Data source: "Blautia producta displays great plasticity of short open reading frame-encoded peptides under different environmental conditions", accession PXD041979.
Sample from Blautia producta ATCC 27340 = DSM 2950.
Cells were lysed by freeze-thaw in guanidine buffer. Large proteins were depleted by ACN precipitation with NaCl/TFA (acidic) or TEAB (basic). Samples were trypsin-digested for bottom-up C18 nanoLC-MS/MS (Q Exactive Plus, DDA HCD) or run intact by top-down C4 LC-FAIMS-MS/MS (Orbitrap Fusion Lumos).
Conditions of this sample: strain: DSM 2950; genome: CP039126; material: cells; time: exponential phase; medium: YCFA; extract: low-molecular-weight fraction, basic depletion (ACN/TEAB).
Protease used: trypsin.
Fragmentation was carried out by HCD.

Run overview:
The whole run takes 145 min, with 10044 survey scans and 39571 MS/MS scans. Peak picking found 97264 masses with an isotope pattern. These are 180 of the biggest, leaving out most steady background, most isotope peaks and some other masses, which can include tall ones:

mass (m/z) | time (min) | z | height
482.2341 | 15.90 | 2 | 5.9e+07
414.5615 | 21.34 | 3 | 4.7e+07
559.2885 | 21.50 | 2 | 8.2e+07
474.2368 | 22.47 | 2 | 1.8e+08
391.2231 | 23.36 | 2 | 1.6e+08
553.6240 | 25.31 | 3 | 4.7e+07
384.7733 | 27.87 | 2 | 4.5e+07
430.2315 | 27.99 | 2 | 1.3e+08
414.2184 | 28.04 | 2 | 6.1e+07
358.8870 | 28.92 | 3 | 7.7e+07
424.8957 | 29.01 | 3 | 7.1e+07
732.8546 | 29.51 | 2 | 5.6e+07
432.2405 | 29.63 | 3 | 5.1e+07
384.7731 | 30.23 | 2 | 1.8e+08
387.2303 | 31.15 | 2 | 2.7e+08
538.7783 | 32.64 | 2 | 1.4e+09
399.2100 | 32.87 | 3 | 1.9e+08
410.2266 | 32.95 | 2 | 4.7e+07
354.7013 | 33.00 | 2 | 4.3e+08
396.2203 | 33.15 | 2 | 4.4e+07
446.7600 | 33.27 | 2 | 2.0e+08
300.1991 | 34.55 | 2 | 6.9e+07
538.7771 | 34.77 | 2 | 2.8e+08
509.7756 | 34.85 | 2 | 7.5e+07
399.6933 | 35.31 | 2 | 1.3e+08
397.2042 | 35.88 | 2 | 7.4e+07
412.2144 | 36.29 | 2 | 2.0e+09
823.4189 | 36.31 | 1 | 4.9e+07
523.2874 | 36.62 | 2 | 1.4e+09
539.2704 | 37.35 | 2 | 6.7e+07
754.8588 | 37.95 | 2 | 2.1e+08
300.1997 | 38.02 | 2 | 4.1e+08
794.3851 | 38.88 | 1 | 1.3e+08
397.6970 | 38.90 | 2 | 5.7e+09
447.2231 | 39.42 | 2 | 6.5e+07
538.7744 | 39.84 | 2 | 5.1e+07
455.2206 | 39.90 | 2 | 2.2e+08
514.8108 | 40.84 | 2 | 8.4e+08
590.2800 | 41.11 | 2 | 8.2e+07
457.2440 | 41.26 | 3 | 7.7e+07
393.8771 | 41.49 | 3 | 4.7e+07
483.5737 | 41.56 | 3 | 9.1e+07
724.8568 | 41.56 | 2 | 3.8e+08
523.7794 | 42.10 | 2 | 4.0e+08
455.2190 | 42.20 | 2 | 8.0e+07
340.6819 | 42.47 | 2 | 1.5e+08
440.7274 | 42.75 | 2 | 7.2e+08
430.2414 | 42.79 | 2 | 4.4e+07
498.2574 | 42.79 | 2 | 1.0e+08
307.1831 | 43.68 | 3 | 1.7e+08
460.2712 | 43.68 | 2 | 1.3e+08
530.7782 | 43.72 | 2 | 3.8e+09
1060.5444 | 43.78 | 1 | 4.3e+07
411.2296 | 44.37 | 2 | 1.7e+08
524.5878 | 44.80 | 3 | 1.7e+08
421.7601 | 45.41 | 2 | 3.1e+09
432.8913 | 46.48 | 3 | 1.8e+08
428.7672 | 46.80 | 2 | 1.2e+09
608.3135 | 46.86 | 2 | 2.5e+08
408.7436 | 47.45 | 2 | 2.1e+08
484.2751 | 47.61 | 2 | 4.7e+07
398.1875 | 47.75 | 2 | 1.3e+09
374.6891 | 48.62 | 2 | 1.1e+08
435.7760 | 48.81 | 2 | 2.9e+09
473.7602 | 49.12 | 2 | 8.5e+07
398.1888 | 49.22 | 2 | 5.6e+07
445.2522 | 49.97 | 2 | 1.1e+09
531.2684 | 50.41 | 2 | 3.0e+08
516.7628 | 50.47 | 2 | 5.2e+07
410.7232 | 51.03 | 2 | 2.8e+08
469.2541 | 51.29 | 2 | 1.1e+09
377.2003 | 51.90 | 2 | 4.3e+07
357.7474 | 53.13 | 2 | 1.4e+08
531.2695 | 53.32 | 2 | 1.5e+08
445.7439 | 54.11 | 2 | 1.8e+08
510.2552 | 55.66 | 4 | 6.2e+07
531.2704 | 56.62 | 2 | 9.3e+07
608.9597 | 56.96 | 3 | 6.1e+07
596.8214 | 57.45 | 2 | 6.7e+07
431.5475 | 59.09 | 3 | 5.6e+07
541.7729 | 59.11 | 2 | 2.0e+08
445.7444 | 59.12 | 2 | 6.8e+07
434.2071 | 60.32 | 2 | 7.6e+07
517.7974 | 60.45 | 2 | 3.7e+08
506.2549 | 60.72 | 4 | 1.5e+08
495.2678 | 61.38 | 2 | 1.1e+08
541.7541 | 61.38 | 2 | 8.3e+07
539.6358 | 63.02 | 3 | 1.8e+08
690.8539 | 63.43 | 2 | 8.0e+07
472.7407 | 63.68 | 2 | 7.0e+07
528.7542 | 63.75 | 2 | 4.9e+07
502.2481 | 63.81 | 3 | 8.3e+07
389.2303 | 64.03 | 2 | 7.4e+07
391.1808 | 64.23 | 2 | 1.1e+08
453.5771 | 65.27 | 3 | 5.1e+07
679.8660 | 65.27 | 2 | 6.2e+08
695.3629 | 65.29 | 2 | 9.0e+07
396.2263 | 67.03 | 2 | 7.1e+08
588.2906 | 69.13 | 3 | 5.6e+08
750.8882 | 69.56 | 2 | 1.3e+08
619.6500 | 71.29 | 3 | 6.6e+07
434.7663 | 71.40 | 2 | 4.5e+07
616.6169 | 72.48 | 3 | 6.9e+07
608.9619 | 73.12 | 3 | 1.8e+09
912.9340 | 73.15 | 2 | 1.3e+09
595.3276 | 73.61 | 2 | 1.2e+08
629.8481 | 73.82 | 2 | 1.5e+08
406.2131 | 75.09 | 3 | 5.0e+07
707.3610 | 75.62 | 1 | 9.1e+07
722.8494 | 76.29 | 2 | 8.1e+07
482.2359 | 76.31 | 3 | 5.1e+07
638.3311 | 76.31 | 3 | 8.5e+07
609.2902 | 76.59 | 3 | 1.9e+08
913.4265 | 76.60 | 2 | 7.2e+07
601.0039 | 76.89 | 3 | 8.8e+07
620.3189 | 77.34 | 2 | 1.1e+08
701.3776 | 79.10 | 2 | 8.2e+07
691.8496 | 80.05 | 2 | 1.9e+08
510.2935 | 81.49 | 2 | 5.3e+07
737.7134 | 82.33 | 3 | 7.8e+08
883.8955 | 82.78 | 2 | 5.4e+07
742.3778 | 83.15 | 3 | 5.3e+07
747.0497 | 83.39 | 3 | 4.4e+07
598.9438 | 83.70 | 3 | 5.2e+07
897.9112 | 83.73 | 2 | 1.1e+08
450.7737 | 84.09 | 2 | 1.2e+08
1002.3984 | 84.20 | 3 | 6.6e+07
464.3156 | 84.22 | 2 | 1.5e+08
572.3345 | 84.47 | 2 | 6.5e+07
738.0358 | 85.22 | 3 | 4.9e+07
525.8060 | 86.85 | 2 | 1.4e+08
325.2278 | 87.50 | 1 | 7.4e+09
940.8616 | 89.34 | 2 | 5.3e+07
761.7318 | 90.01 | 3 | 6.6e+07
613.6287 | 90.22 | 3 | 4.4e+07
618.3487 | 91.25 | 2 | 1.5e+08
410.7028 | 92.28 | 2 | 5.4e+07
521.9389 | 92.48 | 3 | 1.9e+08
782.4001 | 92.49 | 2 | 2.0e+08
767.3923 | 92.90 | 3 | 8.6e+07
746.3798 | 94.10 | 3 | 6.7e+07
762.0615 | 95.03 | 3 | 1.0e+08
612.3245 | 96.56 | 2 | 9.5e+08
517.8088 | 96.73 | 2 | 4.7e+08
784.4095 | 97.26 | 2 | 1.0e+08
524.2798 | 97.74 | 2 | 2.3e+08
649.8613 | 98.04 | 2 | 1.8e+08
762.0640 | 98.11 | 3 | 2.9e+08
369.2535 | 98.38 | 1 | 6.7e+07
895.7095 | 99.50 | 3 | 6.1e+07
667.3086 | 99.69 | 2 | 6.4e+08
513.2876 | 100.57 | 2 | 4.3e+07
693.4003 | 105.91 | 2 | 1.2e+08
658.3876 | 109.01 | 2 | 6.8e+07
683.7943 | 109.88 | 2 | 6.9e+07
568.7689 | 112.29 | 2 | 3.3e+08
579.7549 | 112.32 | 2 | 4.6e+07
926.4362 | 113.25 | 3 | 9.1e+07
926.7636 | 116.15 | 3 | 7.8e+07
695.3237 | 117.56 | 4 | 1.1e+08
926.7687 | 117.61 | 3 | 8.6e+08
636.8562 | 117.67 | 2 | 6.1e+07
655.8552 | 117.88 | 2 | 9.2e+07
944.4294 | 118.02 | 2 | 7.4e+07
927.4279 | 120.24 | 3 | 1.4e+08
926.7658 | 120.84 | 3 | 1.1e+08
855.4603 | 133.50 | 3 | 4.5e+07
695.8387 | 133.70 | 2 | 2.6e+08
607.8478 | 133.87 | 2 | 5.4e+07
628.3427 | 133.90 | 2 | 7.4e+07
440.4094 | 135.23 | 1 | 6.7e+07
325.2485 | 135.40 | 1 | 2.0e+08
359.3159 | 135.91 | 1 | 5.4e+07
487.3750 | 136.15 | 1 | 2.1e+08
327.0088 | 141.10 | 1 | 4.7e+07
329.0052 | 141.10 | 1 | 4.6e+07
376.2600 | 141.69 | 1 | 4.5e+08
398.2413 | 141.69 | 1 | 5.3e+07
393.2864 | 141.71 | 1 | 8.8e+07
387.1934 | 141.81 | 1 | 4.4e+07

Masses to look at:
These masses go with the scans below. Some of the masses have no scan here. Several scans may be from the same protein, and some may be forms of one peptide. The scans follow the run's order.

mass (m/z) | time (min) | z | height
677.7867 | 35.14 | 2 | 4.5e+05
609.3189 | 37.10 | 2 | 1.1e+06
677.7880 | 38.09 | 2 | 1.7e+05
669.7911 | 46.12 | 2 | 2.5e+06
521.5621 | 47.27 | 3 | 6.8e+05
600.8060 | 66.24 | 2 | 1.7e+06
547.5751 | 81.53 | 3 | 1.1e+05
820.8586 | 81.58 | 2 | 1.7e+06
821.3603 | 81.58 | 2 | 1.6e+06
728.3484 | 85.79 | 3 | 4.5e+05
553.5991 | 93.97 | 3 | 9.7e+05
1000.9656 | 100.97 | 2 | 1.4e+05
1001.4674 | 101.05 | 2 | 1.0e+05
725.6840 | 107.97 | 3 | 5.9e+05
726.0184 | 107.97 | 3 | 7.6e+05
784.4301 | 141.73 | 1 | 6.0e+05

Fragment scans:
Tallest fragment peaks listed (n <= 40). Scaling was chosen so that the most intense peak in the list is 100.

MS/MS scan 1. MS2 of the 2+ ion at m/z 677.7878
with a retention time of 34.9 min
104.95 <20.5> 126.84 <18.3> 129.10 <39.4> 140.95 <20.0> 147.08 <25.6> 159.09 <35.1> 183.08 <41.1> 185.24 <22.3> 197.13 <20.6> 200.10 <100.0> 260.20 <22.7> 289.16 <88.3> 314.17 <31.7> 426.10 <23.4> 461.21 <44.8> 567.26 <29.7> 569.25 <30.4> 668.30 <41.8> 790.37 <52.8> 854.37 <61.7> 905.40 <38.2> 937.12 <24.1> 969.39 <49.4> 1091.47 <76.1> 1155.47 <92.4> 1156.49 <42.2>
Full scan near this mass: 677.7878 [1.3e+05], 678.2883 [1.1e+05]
Peak annotations: 159.09 -> immonium W; 183.08 -> b2-NH3; 200.10 -> b2; 567.26 -> y5; 668.30 -> y6; 790.37 -> y8-CH4SO; 854.37 -> y8; 905.40 -> y9-CH4SO; 969.39 -> y9; 1091.47 -> y10-CH4SO; 1155.47 -> y10
Peptide matches:
- AQWDGETGTSM(ox)R 90%
Source protein: ABC transporter substrate-binding protein (GXM18_23320, A0ABX6JDH6)

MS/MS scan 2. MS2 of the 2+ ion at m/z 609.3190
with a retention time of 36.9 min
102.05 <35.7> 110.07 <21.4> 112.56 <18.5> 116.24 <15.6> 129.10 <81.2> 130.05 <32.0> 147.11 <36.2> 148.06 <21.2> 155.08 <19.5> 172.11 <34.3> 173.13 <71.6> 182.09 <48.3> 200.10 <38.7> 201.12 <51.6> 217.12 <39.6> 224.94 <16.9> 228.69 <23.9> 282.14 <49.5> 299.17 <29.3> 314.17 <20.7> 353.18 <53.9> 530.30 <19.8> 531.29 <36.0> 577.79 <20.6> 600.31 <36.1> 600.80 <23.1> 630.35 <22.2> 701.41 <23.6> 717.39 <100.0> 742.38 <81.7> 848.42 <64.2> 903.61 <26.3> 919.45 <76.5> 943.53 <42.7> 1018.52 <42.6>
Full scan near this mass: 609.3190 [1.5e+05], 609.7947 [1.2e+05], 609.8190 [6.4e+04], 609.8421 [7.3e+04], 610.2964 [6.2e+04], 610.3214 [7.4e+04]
Peak annotations: 129.10 -> y1-H2O; 147.11 -> y1; 172.11 -> a2; 182.09 -> b2-H2O; 200.10 -> b2; 201.12 -> y2-NH3; 282.14 -> b3-NH3; 299.17 -> b3; 353.18 -> b4-NH3; 531.29 -> y5; 600.31 -> parent-H2O^2; 600.80 -> parent-NH3^2; 630.35 -> y6; 717.39 -> y7; 848.42 -> y8; 919.45 -> y9; 1018.52 -> y10
Peptide matches:
- QAVAMSVANQAK 99%
Source protein: ABC transporter substrate-binding protein (GXM18_23320, A0ABX6JDH6)

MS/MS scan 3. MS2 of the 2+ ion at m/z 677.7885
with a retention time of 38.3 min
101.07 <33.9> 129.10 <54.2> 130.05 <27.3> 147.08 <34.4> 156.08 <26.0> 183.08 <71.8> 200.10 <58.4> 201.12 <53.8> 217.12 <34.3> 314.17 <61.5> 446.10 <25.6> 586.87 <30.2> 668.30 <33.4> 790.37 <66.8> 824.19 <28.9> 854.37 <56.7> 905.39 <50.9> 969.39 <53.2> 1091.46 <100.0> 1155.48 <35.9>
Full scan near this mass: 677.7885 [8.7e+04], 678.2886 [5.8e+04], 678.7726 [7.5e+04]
Same precursor as scan 1, but 3 min later. The peaks in common include that scan's b2, y6, y8, y9 and y10.
Peak annotations: 101.07 -> immonium Q; 183.08 -> b2-NH3; 200.10 -> b2; 668.30 -> y6; 790.37 -> y8-CH4SO; 854.37 -> y8; 905.39 -> y9-CH4SO; 969.39 -> y9; 1155.48 -> y10
Peptide matches:
- AQWDGETGTSM(ox)R 90%
Source protein: ABC transporter substrate-binding protein (GXM18_23320, A0ABX6JDH6)

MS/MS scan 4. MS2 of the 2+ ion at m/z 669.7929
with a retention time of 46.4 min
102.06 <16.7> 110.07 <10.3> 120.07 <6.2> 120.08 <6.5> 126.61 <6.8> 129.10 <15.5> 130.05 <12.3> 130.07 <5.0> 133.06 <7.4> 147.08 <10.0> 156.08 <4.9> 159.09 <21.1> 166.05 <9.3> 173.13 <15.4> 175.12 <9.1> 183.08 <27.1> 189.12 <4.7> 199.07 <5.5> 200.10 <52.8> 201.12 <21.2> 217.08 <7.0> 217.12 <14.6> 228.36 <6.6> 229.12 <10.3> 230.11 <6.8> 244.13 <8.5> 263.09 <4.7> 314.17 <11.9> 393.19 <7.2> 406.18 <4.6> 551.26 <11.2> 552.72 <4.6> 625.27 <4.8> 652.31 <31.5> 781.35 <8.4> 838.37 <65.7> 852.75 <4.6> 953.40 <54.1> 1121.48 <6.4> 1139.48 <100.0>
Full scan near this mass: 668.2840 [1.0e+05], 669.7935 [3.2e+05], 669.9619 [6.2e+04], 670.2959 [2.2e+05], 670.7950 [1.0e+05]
Relative to scan 1, this peptide measures about 15.99 Da lighter. Shared peaks include scan 1's b2. Moved by the same mass: scan 1's y5 to 551.26, y6 to 652.31, y8 to 838.37, y9 to 953.40, y10 to 1139.48.
Peak annotations: 102.06 -> immonium E; 159.09 -> immonium W; 175.12 -> y1; 183.08 -> b2-NH3; 200.10 -> b2; 393.19 -> y3; 551.26 -> y5; 625.27 -> y11-H2O^2; 652.31 -> y6; 781.35 -> y7; 838.37 -> y8; 953.40 -> y9; 1139.48 -> y10
Peptide matches:
- AQWDGETGTSMR 99%
Source protein: ABC transporter substrate-binding protein (GXM18_23320, A0ABX6JDH6)

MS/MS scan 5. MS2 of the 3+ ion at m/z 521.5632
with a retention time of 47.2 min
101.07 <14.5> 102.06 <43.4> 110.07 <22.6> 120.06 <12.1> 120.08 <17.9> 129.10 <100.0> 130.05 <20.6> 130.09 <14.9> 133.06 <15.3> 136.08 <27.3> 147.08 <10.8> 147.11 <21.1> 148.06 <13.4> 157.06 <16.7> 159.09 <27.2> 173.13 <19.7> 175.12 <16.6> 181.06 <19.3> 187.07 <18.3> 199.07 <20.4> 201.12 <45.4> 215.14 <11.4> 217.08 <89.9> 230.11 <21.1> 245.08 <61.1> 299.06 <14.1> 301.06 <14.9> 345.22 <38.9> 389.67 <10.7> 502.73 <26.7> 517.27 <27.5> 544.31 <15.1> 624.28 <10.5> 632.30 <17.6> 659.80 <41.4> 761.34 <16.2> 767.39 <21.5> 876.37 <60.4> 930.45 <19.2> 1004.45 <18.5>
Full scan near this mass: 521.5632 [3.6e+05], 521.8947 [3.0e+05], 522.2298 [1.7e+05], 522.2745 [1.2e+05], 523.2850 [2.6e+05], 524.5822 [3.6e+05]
Peak annotations: 102.06 -> immonium E; 159.09 -> immonium W; 175.12 -> y1; 217.08 -> a2; 245.08 -> b2; 345.22 -> y3; 502.73 -> y9^2; 517.27 -> y5; 624.28 -> y11^2; 632.30 -> y6; 659.80 -> y12^2; 761.34 -> y7; 876.37 -> y8; 1004.45 -> y9
Peptide matches:
- DEAGWKDEDGDGIR 99%
Source protein: ABC transporter substrate-binding protein (GXM18_23320, A0ABX6JDH6)

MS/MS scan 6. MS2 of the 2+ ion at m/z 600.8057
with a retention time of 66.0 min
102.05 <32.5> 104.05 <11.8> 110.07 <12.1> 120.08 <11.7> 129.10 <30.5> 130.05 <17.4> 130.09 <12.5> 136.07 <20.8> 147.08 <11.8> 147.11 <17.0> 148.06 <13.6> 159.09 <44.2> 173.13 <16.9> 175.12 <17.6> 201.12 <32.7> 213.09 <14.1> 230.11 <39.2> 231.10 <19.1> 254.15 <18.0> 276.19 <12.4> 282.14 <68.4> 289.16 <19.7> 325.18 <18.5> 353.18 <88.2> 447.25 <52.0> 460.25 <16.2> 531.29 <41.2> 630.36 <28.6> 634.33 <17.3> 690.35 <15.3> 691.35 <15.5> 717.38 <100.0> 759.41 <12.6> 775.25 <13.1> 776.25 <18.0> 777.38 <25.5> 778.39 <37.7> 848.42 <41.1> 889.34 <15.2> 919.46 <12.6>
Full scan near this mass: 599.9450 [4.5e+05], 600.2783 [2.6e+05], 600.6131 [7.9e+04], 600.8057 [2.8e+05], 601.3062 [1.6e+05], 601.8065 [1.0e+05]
Compared with scan 2, the neutral mass is about 17.03 Da lighter. Recurring here: scan 2's y1, y5, y6, y7, y8 and y9. Shifted by that mass: that scan's b3 to 282.14.
Peak annotations: 104.05 -> immonium M; 129.10 -> y1-H2O; 130.09 -> y1-NH3; 147.11 -> y1; 201.12 -> y2-NH3; 254.15 -> a3; 282.14 -> b3; 325.18 -> a4; 353.18 -> b4; 460.25 -> y4; 531.29 -> y5; 630.36 -> y6; 717.38 -> y7; 848.42 -> y8; 919.46 -> y9
Peptide matches:
- (pyro)-QAVAMSVANQAK 99%
Source protein: ABC transporter substrate-binding protein (GXM18_23320, A0ABX6JDH6)

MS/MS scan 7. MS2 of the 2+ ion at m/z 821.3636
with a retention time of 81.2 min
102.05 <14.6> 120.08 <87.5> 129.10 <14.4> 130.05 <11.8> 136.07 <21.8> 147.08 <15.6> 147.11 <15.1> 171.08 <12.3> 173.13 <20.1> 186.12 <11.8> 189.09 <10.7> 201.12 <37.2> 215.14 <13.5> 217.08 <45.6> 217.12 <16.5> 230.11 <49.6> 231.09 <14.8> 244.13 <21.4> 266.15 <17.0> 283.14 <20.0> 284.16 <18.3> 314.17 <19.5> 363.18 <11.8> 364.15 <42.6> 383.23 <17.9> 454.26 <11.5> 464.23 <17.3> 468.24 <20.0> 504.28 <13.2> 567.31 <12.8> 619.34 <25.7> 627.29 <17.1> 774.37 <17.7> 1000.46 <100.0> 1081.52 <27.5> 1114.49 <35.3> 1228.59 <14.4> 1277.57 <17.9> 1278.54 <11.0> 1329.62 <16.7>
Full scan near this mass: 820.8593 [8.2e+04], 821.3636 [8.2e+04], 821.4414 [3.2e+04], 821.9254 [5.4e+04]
Peak annotations: 102.05 -> immonium E; 120.08 -> immonium F; 129.10 -> y1-H2O; 136.07 -> immonium Y; 147.11 -> y1; 189.09 -> a2; 217.08 -> b2; 363.18 -> y3; 364.15 -> b3; 464.23 -> y4; 627.29 -> y5; 774.37 -> y6; 1000.46 -> y8; 1114.49 -> y9; 1277.57 -> y10; 1278.54 -> b10
Peptide matches:
- TDFYNPEFYTSEK selected as M+1 99%
Source protein: ABC transporter substrate-binding protein (GXM18_23320, A0ABX6JDH6)

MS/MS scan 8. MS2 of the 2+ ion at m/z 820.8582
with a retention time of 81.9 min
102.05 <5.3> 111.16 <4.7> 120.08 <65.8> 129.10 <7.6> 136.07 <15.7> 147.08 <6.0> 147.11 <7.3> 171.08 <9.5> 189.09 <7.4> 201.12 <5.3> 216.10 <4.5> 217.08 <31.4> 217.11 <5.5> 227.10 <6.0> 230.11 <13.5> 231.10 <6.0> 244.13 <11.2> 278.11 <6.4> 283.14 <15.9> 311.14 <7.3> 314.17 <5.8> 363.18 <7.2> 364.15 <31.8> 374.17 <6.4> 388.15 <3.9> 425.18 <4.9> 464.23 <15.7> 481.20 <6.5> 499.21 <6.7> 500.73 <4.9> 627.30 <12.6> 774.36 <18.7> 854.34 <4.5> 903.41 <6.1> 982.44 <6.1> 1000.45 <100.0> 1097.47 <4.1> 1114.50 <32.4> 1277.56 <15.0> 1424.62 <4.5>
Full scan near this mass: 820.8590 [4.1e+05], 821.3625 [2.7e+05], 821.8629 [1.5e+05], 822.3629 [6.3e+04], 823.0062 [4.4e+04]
Peak annotations: 102.05 -> immonium E; 120.08 -> immonium F; 129.10 -> y1-H2O; 136.07 -> immonium Y; 147.11 -> y1; 189.09 -> a2; 217.08 -> b2; 227.10 -> internal PE; 278.11 -> internal YN; 283.14 -> internal FY-CO; 311.14 -> internal FY; 363.18 -> y3; 364.15 -> b3; 374.17 -> internal PEF; 425.18 -> internal FYN; 464.23 -> y4; 499.21 -> internal FYTS; 500.73 -> y8^2; 627.30 -> y5; 774.36 -> y6; 903.41 -> y7; 982.44 -> y8-H2O; 1000.45 -> y8; 1097.47 -> y9-NH3; 1114.50 -> y9; 1277.56 -> y10; 1424.62 -> y11
Peptide matches:
- TDFYNPEFYTSEK 99%
Source protein: ABC transporter substrate-binding protein (GXM18_23320, A0ABX6JDH6)

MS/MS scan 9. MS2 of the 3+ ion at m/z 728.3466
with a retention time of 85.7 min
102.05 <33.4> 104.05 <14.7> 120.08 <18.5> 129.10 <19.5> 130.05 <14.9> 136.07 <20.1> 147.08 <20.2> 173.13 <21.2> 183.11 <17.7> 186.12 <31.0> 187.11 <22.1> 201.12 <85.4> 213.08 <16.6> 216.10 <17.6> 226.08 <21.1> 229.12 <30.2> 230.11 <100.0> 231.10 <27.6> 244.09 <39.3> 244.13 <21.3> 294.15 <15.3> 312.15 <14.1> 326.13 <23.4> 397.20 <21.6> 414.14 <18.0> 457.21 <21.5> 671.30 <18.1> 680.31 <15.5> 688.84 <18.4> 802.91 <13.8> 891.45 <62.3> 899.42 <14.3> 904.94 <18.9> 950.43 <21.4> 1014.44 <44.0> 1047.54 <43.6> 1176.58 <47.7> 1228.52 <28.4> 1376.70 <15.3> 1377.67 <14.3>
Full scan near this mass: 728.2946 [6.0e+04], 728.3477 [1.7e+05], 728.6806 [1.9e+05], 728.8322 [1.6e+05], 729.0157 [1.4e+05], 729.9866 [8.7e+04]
Peak annotations: 102.05 -> a1; 104.05 -> immonium M; 120.08 -> immonium F; 216.10 -> a2; 226.08 -> b2-H2O; 244.09 -> b2; 244.13 -> internal GVS; 414.14 -> b4-H2O; 688.84 -> y13^2; 802.91 -> y15^2; 891.45 -> y8; 904.94 -> y17^2; 1047.54 -> y10; 1176.58 -> y11; 1376.70 -> y13
Peptide matches:
- ENMGFDITVEGVSADDTVKR 90%
Source protein: ABC transporter substrate-binding protein (GXM18_23320, A0ABX6JDH6)
Likely also present: EVDVDDLDVYM(ox)K/2 at m/z 728.83, with 229.12 -> b2; 294.15 -> y2; 457.21 -> y3; 671.30 -> y5; 1014.44 -> y8; 1228.52 -> y10

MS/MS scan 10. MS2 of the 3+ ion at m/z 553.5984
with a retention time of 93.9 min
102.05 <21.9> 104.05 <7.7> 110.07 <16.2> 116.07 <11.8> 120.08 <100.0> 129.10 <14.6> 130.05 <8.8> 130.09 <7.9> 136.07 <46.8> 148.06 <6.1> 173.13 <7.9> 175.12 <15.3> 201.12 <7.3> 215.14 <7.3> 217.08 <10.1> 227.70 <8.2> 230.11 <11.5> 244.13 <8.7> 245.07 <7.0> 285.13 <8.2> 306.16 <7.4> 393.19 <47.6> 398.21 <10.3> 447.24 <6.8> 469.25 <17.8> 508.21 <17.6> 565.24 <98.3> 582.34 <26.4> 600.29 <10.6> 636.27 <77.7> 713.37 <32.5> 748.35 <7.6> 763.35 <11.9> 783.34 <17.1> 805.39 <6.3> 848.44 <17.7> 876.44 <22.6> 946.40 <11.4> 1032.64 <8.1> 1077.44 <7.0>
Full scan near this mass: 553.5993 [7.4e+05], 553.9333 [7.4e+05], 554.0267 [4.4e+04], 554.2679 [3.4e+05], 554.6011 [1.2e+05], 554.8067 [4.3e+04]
Peak annotations: 104.05 -> immonium M; 110.07 -> immonium H; 120.08 -> immonium F; 136.07 -> immonium Y; 175.12 -> y1; 285.13 -> internal FH; 306.16 -> y2; 393.19 -> y3; 398.21 -> internal FHL; 469.25 -> b4; 508.21 -> y4; 565.24 -> y5; 582.34 -> b5; 636.27 -> y6; 713.37 -> b6; 783.34 -> y7; 848.44 -> a7; 876.44 -> b7; 946.40 -> y8; 1077.44 -> y9
Peptide matches:
- LAFHLMYFAGDSMR 99%
Source protein: ABC transporter substrate-binding protein (GXM18_23320, A0ABX6JDH6)

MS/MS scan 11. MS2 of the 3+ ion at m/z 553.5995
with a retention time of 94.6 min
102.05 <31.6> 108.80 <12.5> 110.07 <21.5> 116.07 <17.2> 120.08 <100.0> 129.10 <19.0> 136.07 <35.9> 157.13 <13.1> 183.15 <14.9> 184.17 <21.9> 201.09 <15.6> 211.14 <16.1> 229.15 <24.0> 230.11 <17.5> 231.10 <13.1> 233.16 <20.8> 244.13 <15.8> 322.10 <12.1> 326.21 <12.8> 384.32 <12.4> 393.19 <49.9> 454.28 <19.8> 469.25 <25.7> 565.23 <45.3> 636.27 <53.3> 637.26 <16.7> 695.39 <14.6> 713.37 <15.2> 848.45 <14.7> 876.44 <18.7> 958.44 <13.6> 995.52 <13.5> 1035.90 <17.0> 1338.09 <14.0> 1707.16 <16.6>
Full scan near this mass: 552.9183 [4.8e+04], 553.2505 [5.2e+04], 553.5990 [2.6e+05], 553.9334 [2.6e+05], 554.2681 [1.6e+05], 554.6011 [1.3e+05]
Same precursor as scan 10. Recurring here: scan 10's b4, b6, b7, y3, y5 and y6.
Peak annotations: 110.07 -> immonium H; 120.08 -> immonium F; 136.07 -> immonium Y; 157.13 -> a2; 393.19 -> y3; 469.25 -> b4; 565.23 -> y5; 636.27 -> y6; 713.37 -> b6; 876.44 -> b7
Peptide matches:
- LAFHLMYFAGDSMR 90%
Source protein: ABC transporter substrate-binding protein (GXM18_23320, A0ABX6JDH6)

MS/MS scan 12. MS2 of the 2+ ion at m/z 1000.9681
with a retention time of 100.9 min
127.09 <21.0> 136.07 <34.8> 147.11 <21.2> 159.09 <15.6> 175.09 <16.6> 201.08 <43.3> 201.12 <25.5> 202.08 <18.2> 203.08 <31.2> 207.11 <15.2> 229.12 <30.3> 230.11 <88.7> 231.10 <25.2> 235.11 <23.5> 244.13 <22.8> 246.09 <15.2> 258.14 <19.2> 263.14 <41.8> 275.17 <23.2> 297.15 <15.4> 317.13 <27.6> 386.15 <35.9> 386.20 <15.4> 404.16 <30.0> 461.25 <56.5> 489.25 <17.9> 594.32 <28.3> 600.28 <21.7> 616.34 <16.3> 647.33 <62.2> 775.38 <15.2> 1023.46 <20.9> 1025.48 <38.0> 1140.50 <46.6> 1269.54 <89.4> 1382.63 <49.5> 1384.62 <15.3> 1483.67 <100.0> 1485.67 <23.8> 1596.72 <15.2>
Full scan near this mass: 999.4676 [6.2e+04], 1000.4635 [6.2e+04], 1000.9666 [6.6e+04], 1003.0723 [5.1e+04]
Peak annotations: 136.07 -> immonium Y; 147.11 -> y1; 159.09 -> immonium W; 175.09 -> a2; 201.12 -> internal SL; 202.08 -> internal NS; 203.08 -> b2; 246.09 -> internal MN; 258.14 -> y2-NH3; 275.17 -> y2; 317.13 -> b3; 386.15 -> b4-H2O; 404.16 -> b4; 461.25 -> y3; 600.28 -> b6-H2O; 647.33 -> y4; 775.38 -> y5; 1025.48 -> y7; 1140.50 -> y8; 1269.54 -> y9; 1382.63 -> y10; 1483.67 -> y11
Peptide matches:
- AMNSLTIEDSYQWWQK selected as M+1 99%
Source protein: ABC transporter substrate-binding protein (GXM18_23320, A0ABX6JDH6)

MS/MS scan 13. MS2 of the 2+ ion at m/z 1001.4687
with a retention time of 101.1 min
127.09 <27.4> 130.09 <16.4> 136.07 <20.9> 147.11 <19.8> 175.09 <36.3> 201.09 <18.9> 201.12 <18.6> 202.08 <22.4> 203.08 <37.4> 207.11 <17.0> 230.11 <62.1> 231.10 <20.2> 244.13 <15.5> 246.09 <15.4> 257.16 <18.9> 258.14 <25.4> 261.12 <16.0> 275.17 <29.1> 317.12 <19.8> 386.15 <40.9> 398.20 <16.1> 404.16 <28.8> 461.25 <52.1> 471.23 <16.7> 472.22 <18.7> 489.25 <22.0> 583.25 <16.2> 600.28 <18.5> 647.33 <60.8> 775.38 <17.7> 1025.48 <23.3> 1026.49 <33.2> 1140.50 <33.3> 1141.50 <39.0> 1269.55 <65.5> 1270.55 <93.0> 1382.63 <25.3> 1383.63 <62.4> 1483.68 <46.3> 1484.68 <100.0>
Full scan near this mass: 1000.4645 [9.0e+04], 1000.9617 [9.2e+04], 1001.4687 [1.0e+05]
Peak annotations: 130.09 -> y1-NH3; 136.07 -> immonium Y; 147.11 -> y1; 175.09 -> a2; 201.12 -> internal SL; 202.08 -> internal NS; 203.08 -> b2; 246.09 -> internal MN; 257.16 -> y2-H2O; 258.14 -> y2-NH3; 275.17 -> y2; 317.12 -> b3; 386.15 -> b4-H2O; 404.16 -> b4; 461.25 -> y3; 600.28 -> b6-H2O; 647.33 -> y4; 775.38 -> y5; 1025.48 -> y7; 1026.49 -> y7 isotope; 1140.50 -> y8; 1141.50 -> y8 isotope; 1269.55 -> y9; 1270.55 -> y9 isotope; 1382.63 -> y10; 1383.63 -> y10 isotope; 1483.68 -> y11; 1484.68 -> y11 isotope
Peptide matches:
- AMNSLTIEDSYQWWQK selected as M+2 99%
Source protein: ABC transporter substrate-binding protein (GXM18_23320, A0ABX6JDH6)

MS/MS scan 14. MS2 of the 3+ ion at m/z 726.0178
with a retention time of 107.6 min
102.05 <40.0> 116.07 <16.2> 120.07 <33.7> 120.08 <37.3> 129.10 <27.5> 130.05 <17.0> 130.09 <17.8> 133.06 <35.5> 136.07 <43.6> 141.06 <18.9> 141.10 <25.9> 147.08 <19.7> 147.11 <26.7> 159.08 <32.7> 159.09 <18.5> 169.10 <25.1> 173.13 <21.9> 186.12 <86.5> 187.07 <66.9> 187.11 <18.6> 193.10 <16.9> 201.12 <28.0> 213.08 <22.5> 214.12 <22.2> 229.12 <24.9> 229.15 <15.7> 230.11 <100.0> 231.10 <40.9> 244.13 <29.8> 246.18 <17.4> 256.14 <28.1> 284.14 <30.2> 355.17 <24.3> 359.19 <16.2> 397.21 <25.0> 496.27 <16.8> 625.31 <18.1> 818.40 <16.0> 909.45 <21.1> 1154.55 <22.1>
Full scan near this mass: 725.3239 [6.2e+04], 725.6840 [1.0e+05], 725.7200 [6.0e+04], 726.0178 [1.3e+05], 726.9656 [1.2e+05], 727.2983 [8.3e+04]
Peak annotations: 102.05 -> immonium E; 120.08 -> immonium F; 129.10 -> y1-H2O; 130.09 -> y1-NH3; 136.07 -> immonium Y; 147.11 -> y1; 159.08 -> a2; 159.09 -> immonium W; 187.07 -> b2; 229.15 -> y2-NH3; 230.11 -> a3; 246.18 -> y2; 1154.55 -> y9
Peptide matches:
- GEAPWAFYVNMSHLYYVK selected as M+1 60%
Source protein: ABC transporter substrate-binding protein (GXM18_23320, A0ABX6JDH6), if the peptide is right

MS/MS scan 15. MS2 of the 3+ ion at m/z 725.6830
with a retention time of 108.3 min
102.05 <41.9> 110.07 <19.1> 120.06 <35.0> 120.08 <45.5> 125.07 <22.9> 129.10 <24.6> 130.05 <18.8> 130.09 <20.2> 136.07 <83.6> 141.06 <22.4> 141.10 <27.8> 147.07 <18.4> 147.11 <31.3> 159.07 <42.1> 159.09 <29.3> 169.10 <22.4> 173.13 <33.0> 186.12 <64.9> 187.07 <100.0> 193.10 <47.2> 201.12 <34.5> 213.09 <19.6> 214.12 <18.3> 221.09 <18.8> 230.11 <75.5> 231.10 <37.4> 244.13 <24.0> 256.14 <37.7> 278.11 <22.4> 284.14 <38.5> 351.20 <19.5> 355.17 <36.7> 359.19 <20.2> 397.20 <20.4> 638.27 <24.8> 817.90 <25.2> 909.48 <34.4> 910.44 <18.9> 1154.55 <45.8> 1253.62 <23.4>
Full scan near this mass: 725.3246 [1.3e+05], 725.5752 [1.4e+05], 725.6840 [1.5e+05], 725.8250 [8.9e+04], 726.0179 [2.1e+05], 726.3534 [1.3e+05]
Peak annotations: 102.05 -> immonium E; 110.07 -> immonium H; 120.08 -> immonium F; 129.10 -> y1-H2O; 130.09 -> y1-NH3; 136.07 -> immonium Y; 141.10 -> internal AP-CO; 147.11 -> y1; 159.07 -> a2; 159.09 -> immonium W; 169.10 -> internal AP; 186.12 -> internal VN-CO; 187.07 -> b2; 214.12 -> internal VN; 230.11 -> a3; 355.17 -> internal APW; 817.90 -> y13^2; 909.48 -> y7; 1154.55 -> y9; 1253.62 -> y10
Peptide matches:
- GEAPWAFYVNMSHLYYVK 90%
Source protein: ABC transporter substrate-binding protein (GXM18_23320, A0ABX6JDH6)

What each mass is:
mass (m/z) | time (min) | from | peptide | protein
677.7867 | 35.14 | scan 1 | AQWDGETGTSM(ox)R | ABC transporter substrate-binding protein (A0ABX6JDH6)
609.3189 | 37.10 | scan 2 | QAVAMSVANQAK | ABC transporter substrate-binding protein (A0ABX6JDH6)
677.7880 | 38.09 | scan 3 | AQWDGETGTSM(ox)R | ABC transporter substrate-binding protein (A0ABX6JDH6)
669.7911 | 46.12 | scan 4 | AQWDGETGTSMR | ABC transporter substrate-binding protein (A0ABX6JDH6)
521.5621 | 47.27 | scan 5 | DEAGWKDEDGDGIR | ABC transporter substrate-binding protein (A0ABX6JDH6)
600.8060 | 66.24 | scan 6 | (pyro)-QAVAMSVANQAK | ABC transporter substrate-binding protein (A0ABX6JDH6)
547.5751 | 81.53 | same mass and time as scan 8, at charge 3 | TDFYNPEFYTSEK | ABC transporter substrate-binding protein (A0ABX6JDH6)
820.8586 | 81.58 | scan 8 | TDFYNPEFYTSEK | ABC transporter substrate-binding protein (A0ABX6JDH6)
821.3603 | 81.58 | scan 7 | TDFYNPEFYTSEK selected as M+1 | ABC transporter substrate-binding protein (A0ABX6JDH6)
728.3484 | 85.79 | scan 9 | ENMGFDITVEGVSADDTVKR | ABC transporter substrate-binding protein (A0ABX6JDH6)
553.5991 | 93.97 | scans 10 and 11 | LAFHLMYFAGDSMR | ABC transporter substrate-binding protein (A0ABX6JDH6)
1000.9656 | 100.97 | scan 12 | AMNSLTIEDSYQWWQK selected as M+1 | ABC transporter substrate-binding protein (A0ABX6JDH6)
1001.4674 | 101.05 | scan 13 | AMNSLTIEDSYQWWQK selected as M+2 | ABC transporter substrate-binding protein (A0ABX6JDH6)
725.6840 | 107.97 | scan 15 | GEAPWAFYVNMSHLYYVK | ABC transporter substrate-binding protein (A0ABX6JDH6)
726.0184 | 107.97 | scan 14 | GEAPWAFYVNMSHLYYVK selected as M+1 (uncertain) | ABC transporter substrate-binding protein (A0ABX6JDH6), if the peptide is right
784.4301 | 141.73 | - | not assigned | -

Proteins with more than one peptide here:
- Scans 1, 2, 3, 4, 5, 6, 7, 8, 9, 10, 11, 12, 13 and 15: 8 peptides of ABC transporter substrate-binding protein (GXM18_23320, A0ABX6JDH6). These scans cover residues 370-383, 390-435, 465-477 and 485-530 of its 559 residues. Scan 14 may belong here too.